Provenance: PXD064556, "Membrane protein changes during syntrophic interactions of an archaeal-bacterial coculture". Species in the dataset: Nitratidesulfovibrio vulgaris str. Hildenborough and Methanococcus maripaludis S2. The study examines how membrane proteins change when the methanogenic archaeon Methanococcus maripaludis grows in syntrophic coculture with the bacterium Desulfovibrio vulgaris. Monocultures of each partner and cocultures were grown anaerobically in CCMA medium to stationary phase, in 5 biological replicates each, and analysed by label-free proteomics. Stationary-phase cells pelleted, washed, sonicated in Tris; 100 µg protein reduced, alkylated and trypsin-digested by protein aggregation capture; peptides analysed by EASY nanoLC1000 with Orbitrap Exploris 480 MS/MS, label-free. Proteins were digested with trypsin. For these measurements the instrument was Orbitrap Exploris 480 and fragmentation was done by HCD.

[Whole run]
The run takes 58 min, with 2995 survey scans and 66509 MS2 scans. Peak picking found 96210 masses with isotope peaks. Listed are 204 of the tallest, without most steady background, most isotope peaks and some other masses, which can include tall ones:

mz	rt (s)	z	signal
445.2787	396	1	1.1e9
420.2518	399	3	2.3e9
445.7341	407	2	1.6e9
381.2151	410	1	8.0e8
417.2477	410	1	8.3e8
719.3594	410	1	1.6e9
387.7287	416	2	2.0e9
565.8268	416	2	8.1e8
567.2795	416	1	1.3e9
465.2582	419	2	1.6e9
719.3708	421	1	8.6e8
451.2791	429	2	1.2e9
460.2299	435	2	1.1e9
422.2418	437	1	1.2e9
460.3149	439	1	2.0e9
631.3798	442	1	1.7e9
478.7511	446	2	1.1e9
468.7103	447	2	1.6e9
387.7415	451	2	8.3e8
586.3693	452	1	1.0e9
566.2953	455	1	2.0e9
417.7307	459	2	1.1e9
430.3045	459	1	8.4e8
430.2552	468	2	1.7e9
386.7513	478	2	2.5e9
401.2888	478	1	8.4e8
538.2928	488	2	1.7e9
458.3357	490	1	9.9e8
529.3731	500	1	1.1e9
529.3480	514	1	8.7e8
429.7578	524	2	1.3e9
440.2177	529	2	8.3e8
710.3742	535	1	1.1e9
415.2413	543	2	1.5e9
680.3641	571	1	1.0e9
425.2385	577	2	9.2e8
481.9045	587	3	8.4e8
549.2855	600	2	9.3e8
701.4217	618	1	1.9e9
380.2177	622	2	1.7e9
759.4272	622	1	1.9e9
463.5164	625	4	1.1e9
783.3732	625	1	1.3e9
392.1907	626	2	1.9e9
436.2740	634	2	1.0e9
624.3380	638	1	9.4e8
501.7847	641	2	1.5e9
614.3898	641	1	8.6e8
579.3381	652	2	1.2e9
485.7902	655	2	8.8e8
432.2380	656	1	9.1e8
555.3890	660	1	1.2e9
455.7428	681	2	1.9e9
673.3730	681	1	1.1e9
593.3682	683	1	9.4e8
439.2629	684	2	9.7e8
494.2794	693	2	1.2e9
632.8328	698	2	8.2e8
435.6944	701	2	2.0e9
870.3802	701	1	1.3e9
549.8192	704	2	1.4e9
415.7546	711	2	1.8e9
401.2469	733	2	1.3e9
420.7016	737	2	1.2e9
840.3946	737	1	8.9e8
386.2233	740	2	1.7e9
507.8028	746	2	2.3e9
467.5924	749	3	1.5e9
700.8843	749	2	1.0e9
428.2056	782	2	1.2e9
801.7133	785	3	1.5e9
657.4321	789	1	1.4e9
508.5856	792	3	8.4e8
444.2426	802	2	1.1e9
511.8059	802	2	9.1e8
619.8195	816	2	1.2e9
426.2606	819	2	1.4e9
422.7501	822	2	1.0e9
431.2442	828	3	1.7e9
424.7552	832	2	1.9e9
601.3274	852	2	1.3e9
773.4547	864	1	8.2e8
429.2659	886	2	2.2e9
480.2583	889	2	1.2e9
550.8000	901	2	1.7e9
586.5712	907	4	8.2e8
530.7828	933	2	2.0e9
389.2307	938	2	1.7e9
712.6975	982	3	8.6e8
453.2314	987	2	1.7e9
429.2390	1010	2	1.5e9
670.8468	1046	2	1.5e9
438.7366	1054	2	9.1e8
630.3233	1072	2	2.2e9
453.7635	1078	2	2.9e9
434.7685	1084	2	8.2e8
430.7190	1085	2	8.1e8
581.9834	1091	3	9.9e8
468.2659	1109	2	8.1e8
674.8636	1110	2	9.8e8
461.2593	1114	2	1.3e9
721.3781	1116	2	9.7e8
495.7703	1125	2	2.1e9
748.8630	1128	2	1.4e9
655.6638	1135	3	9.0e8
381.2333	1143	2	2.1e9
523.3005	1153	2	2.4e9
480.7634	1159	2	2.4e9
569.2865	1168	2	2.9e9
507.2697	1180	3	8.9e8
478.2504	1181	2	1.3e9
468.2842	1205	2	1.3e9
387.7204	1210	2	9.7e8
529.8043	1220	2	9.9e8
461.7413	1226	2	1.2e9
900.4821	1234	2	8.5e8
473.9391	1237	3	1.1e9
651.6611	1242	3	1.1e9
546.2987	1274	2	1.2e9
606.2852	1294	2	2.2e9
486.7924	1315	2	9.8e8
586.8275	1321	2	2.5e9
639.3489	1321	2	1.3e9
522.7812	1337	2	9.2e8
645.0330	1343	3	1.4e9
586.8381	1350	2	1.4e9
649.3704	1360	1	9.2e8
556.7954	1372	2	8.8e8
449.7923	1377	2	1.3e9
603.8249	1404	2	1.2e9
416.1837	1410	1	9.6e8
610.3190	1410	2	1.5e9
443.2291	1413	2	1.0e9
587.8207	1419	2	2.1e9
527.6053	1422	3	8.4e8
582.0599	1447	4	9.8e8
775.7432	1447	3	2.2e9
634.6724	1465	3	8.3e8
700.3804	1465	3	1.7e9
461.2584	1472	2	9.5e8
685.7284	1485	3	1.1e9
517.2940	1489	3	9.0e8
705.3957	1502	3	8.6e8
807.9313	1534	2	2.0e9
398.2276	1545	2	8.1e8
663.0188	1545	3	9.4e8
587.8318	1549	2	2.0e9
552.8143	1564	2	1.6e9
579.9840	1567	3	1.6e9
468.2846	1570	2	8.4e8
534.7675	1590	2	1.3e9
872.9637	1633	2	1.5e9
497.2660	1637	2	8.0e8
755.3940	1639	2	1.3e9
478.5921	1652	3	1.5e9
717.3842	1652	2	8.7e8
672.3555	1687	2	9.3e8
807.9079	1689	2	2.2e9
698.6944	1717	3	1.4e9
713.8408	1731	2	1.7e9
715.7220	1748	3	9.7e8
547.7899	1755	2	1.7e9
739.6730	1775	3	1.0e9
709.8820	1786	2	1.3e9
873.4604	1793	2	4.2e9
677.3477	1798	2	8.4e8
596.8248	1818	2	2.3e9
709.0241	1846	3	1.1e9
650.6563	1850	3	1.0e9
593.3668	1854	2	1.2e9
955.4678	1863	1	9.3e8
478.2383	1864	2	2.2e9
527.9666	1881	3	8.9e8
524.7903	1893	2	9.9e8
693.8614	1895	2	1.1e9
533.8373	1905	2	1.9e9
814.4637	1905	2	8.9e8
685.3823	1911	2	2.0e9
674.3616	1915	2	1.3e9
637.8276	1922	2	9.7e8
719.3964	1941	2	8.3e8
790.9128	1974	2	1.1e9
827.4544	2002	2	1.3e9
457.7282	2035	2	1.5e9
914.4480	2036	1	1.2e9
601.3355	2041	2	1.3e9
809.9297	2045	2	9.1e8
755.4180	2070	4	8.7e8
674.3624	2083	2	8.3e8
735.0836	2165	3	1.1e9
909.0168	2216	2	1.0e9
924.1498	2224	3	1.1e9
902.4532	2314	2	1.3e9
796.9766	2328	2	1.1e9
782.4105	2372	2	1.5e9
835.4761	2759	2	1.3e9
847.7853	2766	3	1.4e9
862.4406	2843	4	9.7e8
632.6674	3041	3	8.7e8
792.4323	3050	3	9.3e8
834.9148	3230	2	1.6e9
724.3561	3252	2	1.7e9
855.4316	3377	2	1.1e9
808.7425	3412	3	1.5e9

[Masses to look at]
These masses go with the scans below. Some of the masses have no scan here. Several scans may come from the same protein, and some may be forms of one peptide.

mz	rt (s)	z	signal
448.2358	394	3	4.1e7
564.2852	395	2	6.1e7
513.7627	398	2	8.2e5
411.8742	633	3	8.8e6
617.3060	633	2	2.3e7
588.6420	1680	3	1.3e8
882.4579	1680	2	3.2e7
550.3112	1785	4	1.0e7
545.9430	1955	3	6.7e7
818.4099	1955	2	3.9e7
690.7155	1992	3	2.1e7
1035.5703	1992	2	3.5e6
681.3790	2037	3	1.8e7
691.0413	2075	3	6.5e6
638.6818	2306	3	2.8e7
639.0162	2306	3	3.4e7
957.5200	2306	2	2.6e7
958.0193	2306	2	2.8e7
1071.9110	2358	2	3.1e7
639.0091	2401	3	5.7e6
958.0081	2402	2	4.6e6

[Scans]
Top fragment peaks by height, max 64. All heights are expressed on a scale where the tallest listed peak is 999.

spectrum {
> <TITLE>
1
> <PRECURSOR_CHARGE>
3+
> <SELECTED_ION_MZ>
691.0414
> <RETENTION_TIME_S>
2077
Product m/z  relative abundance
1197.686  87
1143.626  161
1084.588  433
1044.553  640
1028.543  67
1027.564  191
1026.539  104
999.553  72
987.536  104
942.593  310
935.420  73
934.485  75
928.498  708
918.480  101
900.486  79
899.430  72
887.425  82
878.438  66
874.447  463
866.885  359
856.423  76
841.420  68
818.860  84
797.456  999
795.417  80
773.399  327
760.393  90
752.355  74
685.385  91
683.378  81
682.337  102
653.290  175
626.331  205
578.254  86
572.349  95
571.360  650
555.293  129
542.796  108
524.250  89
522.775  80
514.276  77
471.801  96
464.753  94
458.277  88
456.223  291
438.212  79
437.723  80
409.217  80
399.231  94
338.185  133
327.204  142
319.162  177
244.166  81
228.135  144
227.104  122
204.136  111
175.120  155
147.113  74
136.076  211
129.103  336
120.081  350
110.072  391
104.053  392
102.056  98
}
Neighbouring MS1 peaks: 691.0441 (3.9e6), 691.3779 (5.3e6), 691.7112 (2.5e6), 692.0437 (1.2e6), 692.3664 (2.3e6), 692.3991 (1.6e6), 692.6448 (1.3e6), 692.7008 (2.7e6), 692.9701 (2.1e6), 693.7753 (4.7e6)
Marked peaks:
147.113: y1 +K
204.136: y2 +G
319.162: y3 +N(deam)
456.223: y4 +H
555.293: y5 +V
626.331: y6 +A
773.399: y7 +F
874.447: y8 +T
437.723: y8++
987.536: y9 +L
1044.553: y10 +G
522.775: y10++
1143.626: y11 +V
458.277: b4
571.360: b5 +L
797.456: b7 +PE
399.231: b7++
928.498: b8 +M
464.753: b8++
1027.564: b9 +V
1084.588: b10 +G
542.796: b10++
1197.686: b11 +L
934.485: b17++
129.103: y1-H2O
438.212: y4-H2O
1026.539: y10-H2O
227.104: internal-PE
102.056: immonium E
104.053: immonium M
110.072: immonium H
120.081: immonium F
Proposed peptides:
- RSTILPEMVGLTFAVHN(deam)GK: near certain

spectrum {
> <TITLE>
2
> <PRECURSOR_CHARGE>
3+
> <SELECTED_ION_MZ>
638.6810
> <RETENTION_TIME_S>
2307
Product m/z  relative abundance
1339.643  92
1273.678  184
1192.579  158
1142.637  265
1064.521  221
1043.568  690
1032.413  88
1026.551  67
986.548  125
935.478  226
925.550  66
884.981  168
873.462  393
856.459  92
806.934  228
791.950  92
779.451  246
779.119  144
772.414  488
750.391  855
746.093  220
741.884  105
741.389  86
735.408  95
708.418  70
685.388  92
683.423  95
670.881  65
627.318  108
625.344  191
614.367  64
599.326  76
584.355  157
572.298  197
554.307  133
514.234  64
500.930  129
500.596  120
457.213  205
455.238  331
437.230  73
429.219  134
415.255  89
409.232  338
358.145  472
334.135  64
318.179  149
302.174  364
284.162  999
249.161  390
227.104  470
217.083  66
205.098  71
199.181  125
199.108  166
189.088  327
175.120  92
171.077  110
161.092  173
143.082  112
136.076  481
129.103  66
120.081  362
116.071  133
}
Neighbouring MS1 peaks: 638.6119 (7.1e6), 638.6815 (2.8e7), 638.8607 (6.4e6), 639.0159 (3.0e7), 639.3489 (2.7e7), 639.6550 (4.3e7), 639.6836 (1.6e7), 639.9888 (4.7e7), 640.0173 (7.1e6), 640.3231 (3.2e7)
Marked peaks:
318.179: y3 +NGK
455.238: y4 +H
554.307: y5 +V
625.344: y6 +A
772.414: y7 +F
873.462: y8 +T
437.230: y8++
986.548: y9 +L
1043.568: y10 +G
1142.637: y11 +V
1273.678: y12 +M
750.391: y14++ +PE
806.934: y15++ +L
189.088: b2 +ST
302.174: b3 +I
415.255: b4 +L
129.103: y1-H2O
1026.551: y10-NH3
741.389: y14-H2O++
741.884: y14-NH3++
171.077: b2-H2O
284.162: b3-H2O
161.092: a2
199.108: internal-PE-CO
227.104: internal-PE
358.145: internal-PEM
457.213: internal-PEMV
514.234: internal-PEMVG
627.318: internal-PEMVGL
120.081: immonium F
Proposed peptides:
- STILPEMVGLTFAVHNGK: near certain
Probable co-eluting peptide: YIGMLFQEYSLYPHR, 3+, precursor 639.65. Ions: y1 175.120, y3 409.232, y4 572.298, y7 935.478, y8 1064.521, y9 1192.579, y10 1339.643

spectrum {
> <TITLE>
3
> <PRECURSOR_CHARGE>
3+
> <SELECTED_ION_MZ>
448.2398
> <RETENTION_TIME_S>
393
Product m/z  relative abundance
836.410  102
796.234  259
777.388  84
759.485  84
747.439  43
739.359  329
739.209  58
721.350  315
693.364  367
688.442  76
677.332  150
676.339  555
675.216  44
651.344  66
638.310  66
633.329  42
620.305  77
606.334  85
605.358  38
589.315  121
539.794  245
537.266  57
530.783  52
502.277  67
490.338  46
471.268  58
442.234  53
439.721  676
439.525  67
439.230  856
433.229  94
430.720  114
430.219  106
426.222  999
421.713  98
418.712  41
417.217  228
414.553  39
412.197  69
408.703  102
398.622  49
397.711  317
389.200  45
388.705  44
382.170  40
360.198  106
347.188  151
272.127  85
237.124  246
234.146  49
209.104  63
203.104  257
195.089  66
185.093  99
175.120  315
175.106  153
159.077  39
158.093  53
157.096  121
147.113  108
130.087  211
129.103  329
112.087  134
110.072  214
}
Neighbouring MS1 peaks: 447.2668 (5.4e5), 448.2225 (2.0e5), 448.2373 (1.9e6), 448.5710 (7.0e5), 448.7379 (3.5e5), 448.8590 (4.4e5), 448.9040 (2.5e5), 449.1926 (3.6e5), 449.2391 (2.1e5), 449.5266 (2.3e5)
Marked peaks:
147.113: y1 +K
234.146: y2 +S
490.338: y4 +KK
747.439: y7 +AAD
471.268: y9++ +GH
539.794: y10++ +H
360.198: y10+++
414.553: y11+++ +Y
129.103: y1-H2O
130.087: y1-NH3
237.124: a2
442.234: prec-H2O+++
110.072: immonium H
Proposed peptides:
- TYHGHAADKKSK: very likely

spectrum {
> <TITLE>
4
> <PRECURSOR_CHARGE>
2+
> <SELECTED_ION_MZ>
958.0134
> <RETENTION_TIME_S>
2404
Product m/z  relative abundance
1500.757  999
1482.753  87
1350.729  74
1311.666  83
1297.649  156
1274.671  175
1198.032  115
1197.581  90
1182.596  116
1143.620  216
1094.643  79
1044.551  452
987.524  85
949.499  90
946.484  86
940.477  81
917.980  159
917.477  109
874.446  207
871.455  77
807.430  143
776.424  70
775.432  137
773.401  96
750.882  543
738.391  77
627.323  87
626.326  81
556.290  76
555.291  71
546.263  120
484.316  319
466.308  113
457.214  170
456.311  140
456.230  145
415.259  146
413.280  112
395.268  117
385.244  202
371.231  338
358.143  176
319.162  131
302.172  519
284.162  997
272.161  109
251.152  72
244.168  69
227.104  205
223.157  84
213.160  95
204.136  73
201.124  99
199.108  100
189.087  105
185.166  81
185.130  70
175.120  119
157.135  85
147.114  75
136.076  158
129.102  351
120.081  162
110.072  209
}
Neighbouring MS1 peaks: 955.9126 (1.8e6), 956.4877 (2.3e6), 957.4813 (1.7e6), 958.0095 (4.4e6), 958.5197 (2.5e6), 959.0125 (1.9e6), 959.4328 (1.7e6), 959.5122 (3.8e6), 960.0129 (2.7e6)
Relative to scan 2, the neutral mass is about 0.99 Da heavier. The peaks in common include scan 2's b2, b3 and b4. Moved by the same mass: that scan's y3 to 319.162, y5 to 555.291, y6 to 626.326, y7 to 773.401, y8 to 874.446.
Marked peaks:
147.114: y1 +K
204.136: y2 +G
319.162: y3 +N(deam)
555.291: y5 +VH
626.326: y6 +A
773.401: y7 +F
874.446: y8 +T
987.524: y9 +L
1044.551: y10 +G
1143.620: y11 +V
1274.671: y12 +M
1500.757: y14 +PE
750.882: y14++
807.430: y15++ +L
189.087: b2 +ST
302.172: b3 +I
415.259: b4 +L
871.455: b8
129.102: y1-H2O
1482.753: y14-H2O
284.162: b3-H2O
949.499: prec-NH3++
199.108: internal-PE-CO
227.104: internal-PE
272.161: internal-GLT
358.143: internal-PEM
371.231: internal-VGLT
457.214: internal-PEMV
627.323: internal-PEMVGL
110.072: immonium H
120.081: immonium F
Proposed peptides:
- STILPEMVGLTFAVHN(deam)GK: near certain

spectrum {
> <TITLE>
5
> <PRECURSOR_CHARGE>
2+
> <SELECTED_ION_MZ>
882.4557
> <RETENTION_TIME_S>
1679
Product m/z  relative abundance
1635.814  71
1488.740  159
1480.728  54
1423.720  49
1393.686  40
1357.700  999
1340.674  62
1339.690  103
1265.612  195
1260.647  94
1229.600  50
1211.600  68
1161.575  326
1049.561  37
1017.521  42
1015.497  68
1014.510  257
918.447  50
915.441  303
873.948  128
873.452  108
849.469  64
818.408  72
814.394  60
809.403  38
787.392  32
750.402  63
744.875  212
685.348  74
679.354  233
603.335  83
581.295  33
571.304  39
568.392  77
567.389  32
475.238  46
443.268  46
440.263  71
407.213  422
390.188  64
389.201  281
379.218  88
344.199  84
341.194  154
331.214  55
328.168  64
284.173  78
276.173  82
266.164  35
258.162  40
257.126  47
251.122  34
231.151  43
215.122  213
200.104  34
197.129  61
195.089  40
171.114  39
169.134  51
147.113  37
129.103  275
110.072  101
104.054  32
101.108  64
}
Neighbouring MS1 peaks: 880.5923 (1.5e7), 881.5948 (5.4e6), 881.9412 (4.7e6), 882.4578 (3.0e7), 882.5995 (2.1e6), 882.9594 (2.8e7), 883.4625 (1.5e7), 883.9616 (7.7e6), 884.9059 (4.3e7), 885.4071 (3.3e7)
Marked peaks:
147.113: y1 +K
284.173: y2 +H
341.194: y3 +G
440.263: y4 +V
571.304: y5 +M
685.348: y6 +N
814.394: y7 +E
915.441: y8 +T
1014.510: y9 +V
1161.575: y10 +F
581.295: y10++
1260.647: y11 +V
1357.700: y12 +P
679.354: y12++
1488.740: y13 +M
744.875: y13++
1635.814: y14 +F
818.408: y14++
276.173: b2 +KF
407.213: b3 +M
603.335: b5 +PV
750.402: b6 +F
849.469: b7 +V
1423.720: b12
1480.728: b13 +G
809.403: b14++ +H
129.103: y1-H2O
266.164: y2-H2O
1339.690: y12-H2O
1340.674: y12-NH3
258.162: b2-H2O
389.201: b3-H2O
390.188: b3-NH3
101.108: a1
379.218: a3
873.452: prec-H2O++
873.948: prec-NH3++
169.134: internal-PV-CO
195.089: internal-GH
197.129: internal-PV
328.168: internal-MPV
344.199: internal-PVF
443.268: internal-PVFV
475.238: internal-FMPV
104.054: immonium M
110.072: immonium H
Proposed peptides:
- KFMPVFVTENMVGHK: near certain

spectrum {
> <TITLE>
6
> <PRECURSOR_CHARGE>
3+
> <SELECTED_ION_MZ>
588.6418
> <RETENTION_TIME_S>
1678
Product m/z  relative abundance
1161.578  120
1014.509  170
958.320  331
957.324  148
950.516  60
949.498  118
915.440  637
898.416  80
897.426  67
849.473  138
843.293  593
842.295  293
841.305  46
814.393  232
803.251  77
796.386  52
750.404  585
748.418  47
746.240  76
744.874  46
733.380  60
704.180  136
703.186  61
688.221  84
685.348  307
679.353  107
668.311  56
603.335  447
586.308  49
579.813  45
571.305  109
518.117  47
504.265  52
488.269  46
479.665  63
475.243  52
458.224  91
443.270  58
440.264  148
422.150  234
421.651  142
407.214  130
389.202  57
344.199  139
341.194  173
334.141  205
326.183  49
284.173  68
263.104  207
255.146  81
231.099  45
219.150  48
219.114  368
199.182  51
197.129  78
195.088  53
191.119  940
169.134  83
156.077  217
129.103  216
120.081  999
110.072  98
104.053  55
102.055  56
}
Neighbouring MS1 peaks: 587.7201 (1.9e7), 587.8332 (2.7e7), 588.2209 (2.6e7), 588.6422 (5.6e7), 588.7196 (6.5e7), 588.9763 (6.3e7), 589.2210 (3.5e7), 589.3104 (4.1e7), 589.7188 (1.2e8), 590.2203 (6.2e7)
Same neutral mass as scan 5, in a different charge state and at about the same time. The peaks in common include that scan's y5, y6, y7, y8, y9, y10, y12++ and y13++.
Marked peaks:
284.173: y2 +HK
341.194: y3 +G
440.264: y4 +V
571.305: y5 +M
685.348: y6 +N
814.393: y7 +E
915.440: y8 +T
458.224: y8++
1014.509: y9 +V
1161.578: y10 +F
679.353: y12++ +PV
744.874: y13++ +M
407.214: b3 +KFM
504.265: b4 +P
603.335: b5 +V
750.404: b6 +F
849.473: b7 +V
950.516: b8 +T
129.103: y1-H2O
796.386: y7-H2O
897.426: y8-H2O
898.416: y8-NH3
389.202: b3-H2O
586.308: b5-NH3
733.380: b6-NH3
169.134: internal-PV-CO
195.088: internal-GH
197.129: internal-PV
231.099: internal-TE
344.199: internal-PVF
443.270: internal-PVFV
475.243: internal-FMPV
102.055: immonium E
104.053: immonium M
110.072: immonium H
120.081: immonium F
Proposed peptides:
- KFMPVFVTENMVGHK: near certain

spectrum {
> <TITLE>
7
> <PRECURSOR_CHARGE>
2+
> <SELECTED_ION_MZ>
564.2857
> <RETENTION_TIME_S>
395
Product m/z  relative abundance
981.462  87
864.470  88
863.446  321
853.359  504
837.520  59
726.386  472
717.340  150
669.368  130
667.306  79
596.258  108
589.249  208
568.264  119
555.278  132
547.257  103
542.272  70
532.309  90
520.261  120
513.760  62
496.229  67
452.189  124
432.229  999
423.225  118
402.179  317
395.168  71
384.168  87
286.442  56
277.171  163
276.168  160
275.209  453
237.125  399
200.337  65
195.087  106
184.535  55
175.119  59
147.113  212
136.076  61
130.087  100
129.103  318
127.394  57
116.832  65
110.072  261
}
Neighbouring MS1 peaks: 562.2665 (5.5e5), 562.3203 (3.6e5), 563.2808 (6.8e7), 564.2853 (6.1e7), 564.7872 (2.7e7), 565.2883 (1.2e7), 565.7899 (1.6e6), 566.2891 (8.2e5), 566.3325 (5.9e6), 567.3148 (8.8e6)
Relative to scan 3, the neutral mass is about 215.14 Da lighter. Recurring here: that scan's y1. Moved by the same mass, divided by the ion's charge: that scan's y7 to 532.309 (y5 here), y10++ to 432.229 (y8++ here).
Marked peaks:
147.113: y1 +K
275.209: y2 +K
532.309: y5 +AAD
669.368: y6 +H
726.386: y7 +G
863.446: y8 +H
432.229: y8++
513.760: y9++ +Y
402.179: b3 +TYH
596.258: b5 +GH
853.359: b8 +AAD
981.462: b9 +K
129.103: y1-H2O
130.087: y1-NH3
423.225: y8-H2O++
384.168: b3-H2O
237.125: a2
568.264: a5
555.278: prec-H2O++
195.087: internal-HG
395.168: internal-HAAD
110.072: immonium H
136.076: immonium Y
Proposed peptides:
- TYHGHAADKK: near certain

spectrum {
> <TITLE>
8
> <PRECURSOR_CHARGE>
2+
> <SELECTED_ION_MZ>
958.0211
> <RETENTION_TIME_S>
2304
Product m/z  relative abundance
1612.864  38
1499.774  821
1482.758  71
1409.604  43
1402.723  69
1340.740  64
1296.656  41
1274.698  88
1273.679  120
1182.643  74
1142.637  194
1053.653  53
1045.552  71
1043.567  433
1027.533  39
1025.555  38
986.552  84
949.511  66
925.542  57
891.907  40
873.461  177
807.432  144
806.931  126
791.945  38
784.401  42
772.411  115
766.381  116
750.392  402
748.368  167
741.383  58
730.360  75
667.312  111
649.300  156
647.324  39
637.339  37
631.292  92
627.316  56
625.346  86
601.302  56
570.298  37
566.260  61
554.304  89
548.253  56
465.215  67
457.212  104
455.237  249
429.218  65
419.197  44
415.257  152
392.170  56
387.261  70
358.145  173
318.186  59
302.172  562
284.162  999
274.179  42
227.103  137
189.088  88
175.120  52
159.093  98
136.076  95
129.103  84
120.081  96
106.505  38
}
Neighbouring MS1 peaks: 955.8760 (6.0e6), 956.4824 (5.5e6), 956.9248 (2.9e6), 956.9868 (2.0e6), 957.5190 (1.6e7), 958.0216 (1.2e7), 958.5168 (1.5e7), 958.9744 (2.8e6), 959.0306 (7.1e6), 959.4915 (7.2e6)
Marked peaks:
455.237: y4
554.304: y5 +V
625.346: y6 +A
772.411: y7 +F
873.461: y8 +T
986.552: y9 +L
1043.567: y10 +G
1142.637: y11 +V
1273.679: y12 +M
637.339: y12++
1402.723: y13 +E
1499.774: y14 +P
750.392: y14++
1612.864: y15 +L
806.931: y15++
189.088: b2 +ST
302.172: b3 +I
415.257: b4 +L
129.103: y1-H2O
1025.555: y10-H2O
1482.758: y14-NH3
741.383: y14-H2O++
284.162: b3-H2O
274.179: a3
387.261: a4
227.103: internal-PE
358.145: internal-PEM
457.212: internal-PEMV
627.316: internal-PEMVGL
120.081: immonium F
807.432: y15++ M+1
Proposed peptides:
- STILPEMVGLTFAVHNGK with an M+1 precursor: near certain

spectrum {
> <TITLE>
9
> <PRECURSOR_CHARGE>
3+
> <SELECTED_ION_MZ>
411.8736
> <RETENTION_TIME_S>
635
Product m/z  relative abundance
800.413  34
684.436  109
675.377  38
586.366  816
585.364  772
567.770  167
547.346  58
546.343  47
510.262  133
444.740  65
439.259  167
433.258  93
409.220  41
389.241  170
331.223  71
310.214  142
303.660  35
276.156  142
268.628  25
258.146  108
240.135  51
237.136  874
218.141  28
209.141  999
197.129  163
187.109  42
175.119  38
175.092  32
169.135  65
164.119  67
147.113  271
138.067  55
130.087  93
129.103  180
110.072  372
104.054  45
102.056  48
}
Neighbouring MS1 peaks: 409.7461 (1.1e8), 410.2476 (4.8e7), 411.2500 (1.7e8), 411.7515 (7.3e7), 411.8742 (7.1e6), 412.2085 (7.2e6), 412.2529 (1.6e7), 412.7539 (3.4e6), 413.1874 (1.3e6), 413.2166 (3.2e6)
Marked peaks:
175.119: y1 +R
331.223: y2 +R
409.220: y7++
444.740: y8++ +A
510.262: y9++ +M
567.770: y10++ +D
800.413: y7-NH3
187.109: a2
104.054: immonium M
Proposed peptides:
- VDMAVANSDRR: very likely
Probable co-eluting peptide: HVPVIEK, 2+, precursor 411.25. Ions: y1 147.113, b2 237.136, y2 276.156, y3 389.241, b4 433.258, b5 546.343, y5 585.364, y6 684.436

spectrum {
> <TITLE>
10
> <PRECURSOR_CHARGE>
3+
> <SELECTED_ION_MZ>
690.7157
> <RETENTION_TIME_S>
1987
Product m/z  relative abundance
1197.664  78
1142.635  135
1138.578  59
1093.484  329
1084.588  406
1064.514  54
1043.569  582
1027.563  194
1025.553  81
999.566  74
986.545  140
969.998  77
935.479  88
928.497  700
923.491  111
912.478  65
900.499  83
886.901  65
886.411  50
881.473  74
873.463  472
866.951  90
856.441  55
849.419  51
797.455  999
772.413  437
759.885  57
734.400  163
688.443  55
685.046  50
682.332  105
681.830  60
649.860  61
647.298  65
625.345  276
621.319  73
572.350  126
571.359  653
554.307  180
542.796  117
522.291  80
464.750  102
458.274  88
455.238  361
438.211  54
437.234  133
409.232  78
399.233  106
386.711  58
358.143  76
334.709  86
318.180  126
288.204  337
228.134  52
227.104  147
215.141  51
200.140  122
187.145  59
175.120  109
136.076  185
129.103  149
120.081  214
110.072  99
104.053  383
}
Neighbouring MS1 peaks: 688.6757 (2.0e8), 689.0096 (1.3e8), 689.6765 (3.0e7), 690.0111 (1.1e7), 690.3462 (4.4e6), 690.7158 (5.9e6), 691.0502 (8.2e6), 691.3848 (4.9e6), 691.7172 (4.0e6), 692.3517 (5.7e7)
Compared with scan 1, this peptide measures about 0.98 Da lighter. Recurring here: scan 1's b7, b7++, b8, b8++, b9, b10, b10++ and b11. Shifted by that mass: that scan's y3 to 318.180, y4 to 455.238, y5 to 554.307, y6 to 625.345, y7 to 772.413.
Marked peaks:
318.180: y3 +NGK
455.238: y4 +H
554.307: y5 +V
625.345: y6 +A
772.413: y7 +F
386.711: y7++
873.463: y8 +T
437.234: y8++
986.545: y9 +L
1043.569: y10 +G
522.291: y10++
1142.635: y11 +V
458.274: b4
571.359: b5 +L
334.709: b6++ +P
797.455: b7 +E
399.233: b7++
928.497: b8 +M
464.750: b8++
1027.563: b9 +V
1084.588: b10 +G
542.796: b10++
1197.664: b11 +L
649.860: b12++ +T
129.103: y1-H2O
438.211: y4-NH3
856.441: y8-NH3
1025.553: y10-H2O
900.499: a8
999.566: a9
187.145: internal-TI-CO
215.141: internal-TI
227.104: internal-PE
358.143: internal-PEM
104.053: immonium M
110.072: immonium H
120.081: immonium F
Proposed peptides:
- RSTILPEMVGLTFAVHNGK: near certain

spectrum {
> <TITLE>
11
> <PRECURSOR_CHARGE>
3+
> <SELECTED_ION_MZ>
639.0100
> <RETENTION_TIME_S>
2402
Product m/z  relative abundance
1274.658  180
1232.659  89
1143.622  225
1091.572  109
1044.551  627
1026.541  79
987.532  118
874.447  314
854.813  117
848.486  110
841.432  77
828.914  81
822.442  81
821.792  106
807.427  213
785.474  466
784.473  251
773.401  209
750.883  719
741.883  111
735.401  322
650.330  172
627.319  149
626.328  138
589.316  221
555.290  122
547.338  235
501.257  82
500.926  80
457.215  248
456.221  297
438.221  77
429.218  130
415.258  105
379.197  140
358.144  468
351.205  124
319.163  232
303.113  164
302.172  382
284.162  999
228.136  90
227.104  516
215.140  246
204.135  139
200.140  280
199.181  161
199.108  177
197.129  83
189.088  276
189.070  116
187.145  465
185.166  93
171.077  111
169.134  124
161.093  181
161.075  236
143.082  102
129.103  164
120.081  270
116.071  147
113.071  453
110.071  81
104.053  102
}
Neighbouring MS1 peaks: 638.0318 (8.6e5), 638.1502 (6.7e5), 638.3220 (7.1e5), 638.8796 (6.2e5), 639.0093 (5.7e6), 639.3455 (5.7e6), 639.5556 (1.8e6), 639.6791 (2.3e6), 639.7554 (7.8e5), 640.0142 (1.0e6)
Same neutral mass as scan 4, at another charge and at about the same time. The peaks in common include scan 4's y7, y8, y9, y10, y11, y12, y14++ and y15++.
Marked peaks:
204.135: y2 +GK
319.163: y3 +N(deam)
456.221: y4 +H
555.290: y5 +V
626.328: y6 +A
773.401: y7 +F
874.447: y8 +T
987.532: y9 +L
1044.551: y10 +G
1143.622: y11 +V
1274.658: y12 +M
750.883: y14++ +PE
807.427: y15++ +L
189.088: b2 +ST
302.172: b3 +I
415.258: b4 +L
129.103: y1-H2O
429.218: y8-NH3++
1026.541: y10-H2O
741.883: y14-H2O++
171.077: b2-H2O
284.162: b3-H2O
161.093: a2
187.145: internal-TI-CO
197.129: internal-TI-H2O
199.108: internal-PE-CO
215.140: internal-TI
227.104: internal-PE
358.144: internal-PEM
457.215: internal-PEMV
627.319: internal-PEMVGL
104.053: immonium M
110.071: immonium H
120.081: immonium F
Proposed peptides:
- STILPEMVGLTFAVHN(deam)GK: near certain

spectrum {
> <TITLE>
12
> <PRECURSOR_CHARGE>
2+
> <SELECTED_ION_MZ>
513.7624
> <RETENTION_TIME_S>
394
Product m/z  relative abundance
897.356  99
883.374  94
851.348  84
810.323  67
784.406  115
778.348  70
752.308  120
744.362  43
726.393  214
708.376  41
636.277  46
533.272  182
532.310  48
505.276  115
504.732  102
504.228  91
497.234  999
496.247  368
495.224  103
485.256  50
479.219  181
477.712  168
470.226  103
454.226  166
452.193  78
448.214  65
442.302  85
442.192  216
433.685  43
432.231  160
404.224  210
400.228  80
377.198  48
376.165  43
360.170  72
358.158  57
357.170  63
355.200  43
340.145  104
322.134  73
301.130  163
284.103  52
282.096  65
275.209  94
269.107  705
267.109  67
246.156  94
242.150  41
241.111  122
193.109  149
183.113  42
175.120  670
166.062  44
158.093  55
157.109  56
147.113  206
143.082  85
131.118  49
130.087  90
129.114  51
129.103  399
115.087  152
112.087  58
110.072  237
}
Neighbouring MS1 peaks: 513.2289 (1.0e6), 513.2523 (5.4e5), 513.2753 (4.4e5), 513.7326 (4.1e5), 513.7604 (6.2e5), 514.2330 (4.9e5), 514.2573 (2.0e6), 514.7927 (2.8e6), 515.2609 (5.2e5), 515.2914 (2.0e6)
Relative to scan 7, the neutral mass is about 101.05 Da lighter. The peaks in common include that scan's y1, y2, y5, y7 and y8++. Moved by the same mass: scan 7's b3 to 301.130 (b2 here), b8 to 752.308 (b7 here).
Marked peaks:
147.113: y1 +K
275.209: y2 +K
532.310: y5 +AAD
726.393: y7 +GH
432.231: y8++ +H
301.130: b2 +YH
358.158: b3 +G
752.308: b7
129.103: y1-H2O
130.087: y1-NH3
708.376: y7-H2O
340.145: b3-H2O
110.072: immonium H
Proposed peptides:
- YHGHAADKK: near certain

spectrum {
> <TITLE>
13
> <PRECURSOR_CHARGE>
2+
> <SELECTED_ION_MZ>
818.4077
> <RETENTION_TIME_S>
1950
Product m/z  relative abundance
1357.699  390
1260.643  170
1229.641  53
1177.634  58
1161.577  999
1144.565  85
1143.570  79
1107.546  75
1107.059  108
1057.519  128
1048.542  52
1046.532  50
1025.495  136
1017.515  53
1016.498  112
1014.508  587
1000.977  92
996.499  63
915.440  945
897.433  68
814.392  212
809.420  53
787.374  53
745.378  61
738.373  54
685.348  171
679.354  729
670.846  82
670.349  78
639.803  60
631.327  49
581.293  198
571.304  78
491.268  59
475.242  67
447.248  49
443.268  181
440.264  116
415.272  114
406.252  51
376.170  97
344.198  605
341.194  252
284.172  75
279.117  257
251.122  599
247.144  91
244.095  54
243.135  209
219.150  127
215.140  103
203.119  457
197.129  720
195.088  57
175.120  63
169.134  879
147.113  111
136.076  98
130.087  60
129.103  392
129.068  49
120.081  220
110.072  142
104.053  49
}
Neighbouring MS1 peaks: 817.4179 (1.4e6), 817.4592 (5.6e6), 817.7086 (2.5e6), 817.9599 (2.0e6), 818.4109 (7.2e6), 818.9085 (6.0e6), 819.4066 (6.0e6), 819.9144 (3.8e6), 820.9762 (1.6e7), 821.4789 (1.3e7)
Compared with scan 5, the neutral mass is about 128.10 Da lighter. The peaks in common include scan 5's y7, y8, y9, y10, y10++, y11, y12 and y12++. Moved by the same mass: scan 5's b3 to 279.117 (b2 here), b5 to 475.242 (b4 here).
Marked peaks:
147.113: y1 +K
284.172: y2 +H
341.194: y3 +G
440.264: y4 +V
571.304: y5 +M
685.348: y6 +N
814.392: y7 +E
915.440: y8 +T
1014.508: y9 +V
1161.577: y10 +F
581.293: y10++
1260.643: y11 +V
1357.699: y12 +P
679.354: y12++
279.117: b2 +FM
376.170: b3 +P
475.242: b4 +V
129.103: y1-H2O
130.087: y1-NH3
897.433: y8-H2O
996.499: y9-H2O
1143.570: y10-H2O
670.349: y12-H2O++
670.846: y12-NH3++
251.122: a2
169.134: internal-PV-CO
195.088: internal-GH
197.129: internal-PV
219.150: internal-VF-CO
244.095: internal-EN
247.144: internal-VF
344.198: internal-PVF
443.268: internal-PVFV
104.053: immonium M
110.072: immonium H
120.081: immonium F
1144.565: y10-H2O M+1
Proposed peptides:
- FMPVFVTENMVGHK: near certain

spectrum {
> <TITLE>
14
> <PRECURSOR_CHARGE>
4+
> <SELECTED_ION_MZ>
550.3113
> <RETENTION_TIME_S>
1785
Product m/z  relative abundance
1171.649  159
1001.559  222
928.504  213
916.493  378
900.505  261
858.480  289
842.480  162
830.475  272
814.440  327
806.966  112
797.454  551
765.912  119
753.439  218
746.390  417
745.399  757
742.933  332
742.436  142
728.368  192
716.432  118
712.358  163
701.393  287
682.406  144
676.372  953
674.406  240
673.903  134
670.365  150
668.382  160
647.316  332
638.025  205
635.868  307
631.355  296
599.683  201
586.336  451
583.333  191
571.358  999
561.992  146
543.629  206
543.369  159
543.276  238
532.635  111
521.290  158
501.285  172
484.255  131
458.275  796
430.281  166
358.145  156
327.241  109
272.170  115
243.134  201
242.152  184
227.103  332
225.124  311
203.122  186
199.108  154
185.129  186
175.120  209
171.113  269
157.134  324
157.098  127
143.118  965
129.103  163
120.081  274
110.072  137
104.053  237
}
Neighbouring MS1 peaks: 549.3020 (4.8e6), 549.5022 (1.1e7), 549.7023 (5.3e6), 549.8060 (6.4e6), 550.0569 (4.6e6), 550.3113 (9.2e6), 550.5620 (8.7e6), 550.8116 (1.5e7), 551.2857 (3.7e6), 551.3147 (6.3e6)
Compared with scan 10, this peptide measures about 128.09 Da heavier. The peaks in common include scan 10's b4, b5, b7 and b8. Shifted by that mass: that scan's y4 to 583.333 (y5 here), y5 to 682.406 (y6 here), y6 to 753.439 (y7 here), y7 to 900.505 (y8 here), y8 to 1001.559 (y9 here).
Marked peaks:
583.333: y5
682.406: y6 +V
753.439: y7 +A
900.505: y8 +F
1001.559: y9 +T
501.285: y9++
1171.649: y11 +GL
586.336: y11++
635.868: y12++ +V
701.393: y13++ +M
765.912: y14++ +E
814.440: y15++ +P
458.275: b4
571.358: b5 +L
797.454: b7 +PE
928.504: b8 +M
129.103: y1-H2O
430.281: a4
358.145: internal-PEM
104.053: immonium M
110.072: immonium H
120.081: immonium F
Proposed peptides:
- RSTILPEMVGLTFAVHNGKK: near certain

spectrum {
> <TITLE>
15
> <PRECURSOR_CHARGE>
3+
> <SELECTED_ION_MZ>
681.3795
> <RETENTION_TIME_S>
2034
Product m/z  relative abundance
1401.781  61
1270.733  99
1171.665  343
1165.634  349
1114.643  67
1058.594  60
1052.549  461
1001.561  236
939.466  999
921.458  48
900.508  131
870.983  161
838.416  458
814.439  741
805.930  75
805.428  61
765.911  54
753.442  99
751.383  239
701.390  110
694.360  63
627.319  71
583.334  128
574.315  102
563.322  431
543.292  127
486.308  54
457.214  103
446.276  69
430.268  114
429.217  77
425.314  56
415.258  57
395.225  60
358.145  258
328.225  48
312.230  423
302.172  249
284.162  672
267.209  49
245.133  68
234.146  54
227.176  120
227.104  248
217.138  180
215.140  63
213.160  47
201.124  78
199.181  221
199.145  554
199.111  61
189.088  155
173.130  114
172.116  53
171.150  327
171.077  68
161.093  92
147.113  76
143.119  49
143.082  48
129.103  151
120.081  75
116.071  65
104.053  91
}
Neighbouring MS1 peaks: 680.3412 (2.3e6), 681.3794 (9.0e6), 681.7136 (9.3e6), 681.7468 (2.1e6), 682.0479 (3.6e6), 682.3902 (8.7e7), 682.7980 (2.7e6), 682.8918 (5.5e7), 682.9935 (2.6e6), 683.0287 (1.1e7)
Compared with scan 2, the neutral mass is about 128.10 Da heavier. Shared peaks include that scan's b2, b3 and b4. Shifted by that mass: scan 2's y3 to 446.276 (y4 here), y4 to 583.334 (y5 here), y6 to 753.442 (y7 here), y7 to 900.508 (y8 here), y8 to 1001.561 (y9 here).
Marked peaks:
147.113: y1 +K
446.276: y4 +NGK
583.334: y5 +H
753.442: y7 +AV
900.508: y8 +F
1001.561: y9 +T
1114.643: y10 +L
1171.665: y11 +G
1270.733: y12 +V
1401.781: y13 +M
701.390: y13++
765.911: y14++ +E
814.439: y15++ +P
870.983: y16++ +L
189.088: b2 +ST
302.172: b3 +I
415.258: b4 +L
129.103: y1-H2O
805.428: y15-H2O++
805.930: y15-NH3++
171.077: b2-H2O
284.162: b3-H2O
161.093: a2
328.225: internal-TIL
358.145: internal-PEM
457.214: internal-PEMV
627.319: internal-PEMVGL
104.053: immonium M
120.081: immonium F
Proposed peptides:
- STILPEMVGLTFAVHNGKK: near certain

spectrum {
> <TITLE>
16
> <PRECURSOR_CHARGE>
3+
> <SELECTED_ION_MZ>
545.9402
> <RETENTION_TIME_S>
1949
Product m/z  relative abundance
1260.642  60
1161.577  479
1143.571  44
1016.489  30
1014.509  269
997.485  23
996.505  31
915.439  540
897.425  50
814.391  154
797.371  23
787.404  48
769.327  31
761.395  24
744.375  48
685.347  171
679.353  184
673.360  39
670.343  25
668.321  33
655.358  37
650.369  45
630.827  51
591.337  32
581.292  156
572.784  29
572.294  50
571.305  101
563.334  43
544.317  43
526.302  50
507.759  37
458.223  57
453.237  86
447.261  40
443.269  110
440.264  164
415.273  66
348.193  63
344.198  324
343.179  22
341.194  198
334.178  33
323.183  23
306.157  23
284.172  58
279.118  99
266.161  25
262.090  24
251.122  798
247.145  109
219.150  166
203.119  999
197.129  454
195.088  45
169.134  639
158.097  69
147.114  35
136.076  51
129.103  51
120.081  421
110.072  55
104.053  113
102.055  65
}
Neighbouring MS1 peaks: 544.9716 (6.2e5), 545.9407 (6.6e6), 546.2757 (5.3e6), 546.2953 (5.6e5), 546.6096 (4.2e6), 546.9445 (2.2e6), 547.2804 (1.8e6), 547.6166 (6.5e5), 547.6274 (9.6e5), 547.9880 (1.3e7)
The same neutral mass as scan 13, in a different charge state and at about the same time. Recurring here: that scan's y6, y7, y8, y9, y10, y10++, y11 and y12++.
Marked peaks:
147.114: y1 +K
284.172: y2 +H
341.194: y3 +G
440.264: y4 +V
571.305: y5 +M
685.347: y6 +N
343.179: y6++
814.391: y7 +E
915.439: y8 +T
458.223: y8++
1014.509: y9 +V
507.759: y9++
1161.577: y10 +F
581.292: y10++
1260.642: y11 +V
630.827: y11++
679.353: y12++ +P
453.237: y12+++
279.118: b2 +FM
129.103: y1-H2O
266.161: y2-H2O
323.183: y3-H2O
668.321: y6-NH3
797.371: y7-NH3
897.425: y8-H2O
996.505: y9-H2O
997.485: y9-NH3
1143.571: y10-H2O
572.784: y10-NH3++
670.343: y12-H2O++
251.122: a2
169.134: internal-PV-CO
195.088: internal-GH
197.129: internal-PV
219.150: internal-VF-CO
247.145: internal-VF
344.198: internal-PVF
348.193: internal-FVT
443.269: internal-PVFV
447.261: internal-VFVT
544.317: internal-PVFVT
673.360: internal-PVFVTE
102.055: immonium E
104.053: immonium M
110.072: immonium H
120.081: immonium F
Proposed peptides:
- FMPVFVTENMVGHK: near certain

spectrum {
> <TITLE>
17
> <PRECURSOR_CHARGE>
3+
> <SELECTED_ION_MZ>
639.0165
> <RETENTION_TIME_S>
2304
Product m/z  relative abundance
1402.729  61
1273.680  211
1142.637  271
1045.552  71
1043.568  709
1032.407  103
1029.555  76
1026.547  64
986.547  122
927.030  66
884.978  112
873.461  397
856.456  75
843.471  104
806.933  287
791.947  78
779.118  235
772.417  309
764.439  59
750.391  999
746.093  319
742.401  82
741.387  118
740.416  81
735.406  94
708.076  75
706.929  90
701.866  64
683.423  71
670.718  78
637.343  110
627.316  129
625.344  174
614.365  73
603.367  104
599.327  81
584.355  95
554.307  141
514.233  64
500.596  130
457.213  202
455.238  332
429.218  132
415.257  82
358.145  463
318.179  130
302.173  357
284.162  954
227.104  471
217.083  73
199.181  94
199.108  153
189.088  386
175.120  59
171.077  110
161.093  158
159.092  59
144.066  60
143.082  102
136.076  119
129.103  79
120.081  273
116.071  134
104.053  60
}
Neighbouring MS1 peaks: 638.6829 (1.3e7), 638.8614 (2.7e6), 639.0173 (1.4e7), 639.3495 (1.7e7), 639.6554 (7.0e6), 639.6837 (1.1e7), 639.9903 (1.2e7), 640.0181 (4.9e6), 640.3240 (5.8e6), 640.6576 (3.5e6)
Marked peaks:
318.179: y3 +NGK
455.238: y4 +H
554.307: y5 +V
625.344: y6 +A
772.417: y7 +F
873.461: y8 +T
986.547: y9 +L
1043.568: y10 +G
1142.637: y11 +V
1273.680: y12 +M
637.343: y12++
1402.729: y13 +E
701.866: y13++
750.391: y14++ +P
806.933: y15++ +L
189.088: b2 +ST
302.173: b3 +I
415.257: b4 +L
129.103: y1-H2O
1026.547: y10-NH3
741.387: y14-H2O++
171.077: b2-H2O
284.162: b3-H2O
161.093: a2
199.108: internal-PE-CO
227.104: internal-PE
358.145: internal-PEM
457.213: internal-PEMV
514.233: internal-PEMVG
627.316: internal-PEMVGL
104.053: immonium M
120.081: immonium F
Proposed peptides:
- STILPEMVGLTFAVHNGK with an M+1 precursor: near certain

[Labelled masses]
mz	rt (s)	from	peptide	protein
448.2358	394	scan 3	TYHGHAADKKSK	rpsS
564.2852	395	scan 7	TYHGHAADKK	rpsS
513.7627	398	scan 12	YHGHAADKK	rpsS
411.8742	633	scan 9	VDMAVANSDRR	rpsS
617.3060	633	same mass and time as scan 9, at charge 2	VDMAVANSDRR	rpsS
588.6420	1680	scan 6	KFMPVFVTENMVGHK	rpsS
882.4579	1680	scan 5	KFMPVFVTENMVGHK	rpsS
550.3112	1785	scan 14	RSTILPEMVGLTFAVHNGKK	rpsS
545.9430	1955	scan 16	FMPVFVTENMVGHK	rpsS
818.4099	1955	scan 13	FMPVFVTENMVGHK	rpsS
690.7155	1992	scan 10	RSTILPEMVGLTFAVHNGK	rpsS
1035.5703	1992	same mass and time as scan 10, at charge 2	RSTILPEMVGLTFAVHNGK	rpsS
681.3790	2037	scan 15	STILPEMVGLTFAVHNGKK	rpsS
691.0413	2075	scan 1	RSTILPEMVGLTFAVHN(deam)GK	rpsS
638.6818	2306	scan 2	STILPEMVGLTFAVHNGK	rpsS
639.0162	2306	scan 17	STILPEMVGLTFAVHNGK with an M+1 precursor	rpsS
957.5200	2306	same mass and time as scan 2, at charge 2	STILPEMVGLTFAVHNGK	rpsS
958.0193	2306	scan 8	STILPEMVGLTFAVHNGK with an M+1 precursor	rpsS
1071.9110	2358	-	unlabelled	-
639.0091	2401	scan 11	STILPEMVGLTFAVHN(deam)GK	rpsS
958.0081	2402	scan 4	STILPEMVGLTFAVHN(deam)GK	rpsS

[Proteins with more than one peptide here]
- Scans 1, 2, 3, 4, 5, 6, 7, 8, 9, 10, 11, 12, 13, 14, 15, 16 and 17: 10 peptides of Small ribosomal subunit protein uS19 (rpsS, Q72CH6, Nitratidesulfovibrio vulgaris). These scans cover residues 19-29, 37-70 and 79-90 of its 93 residues.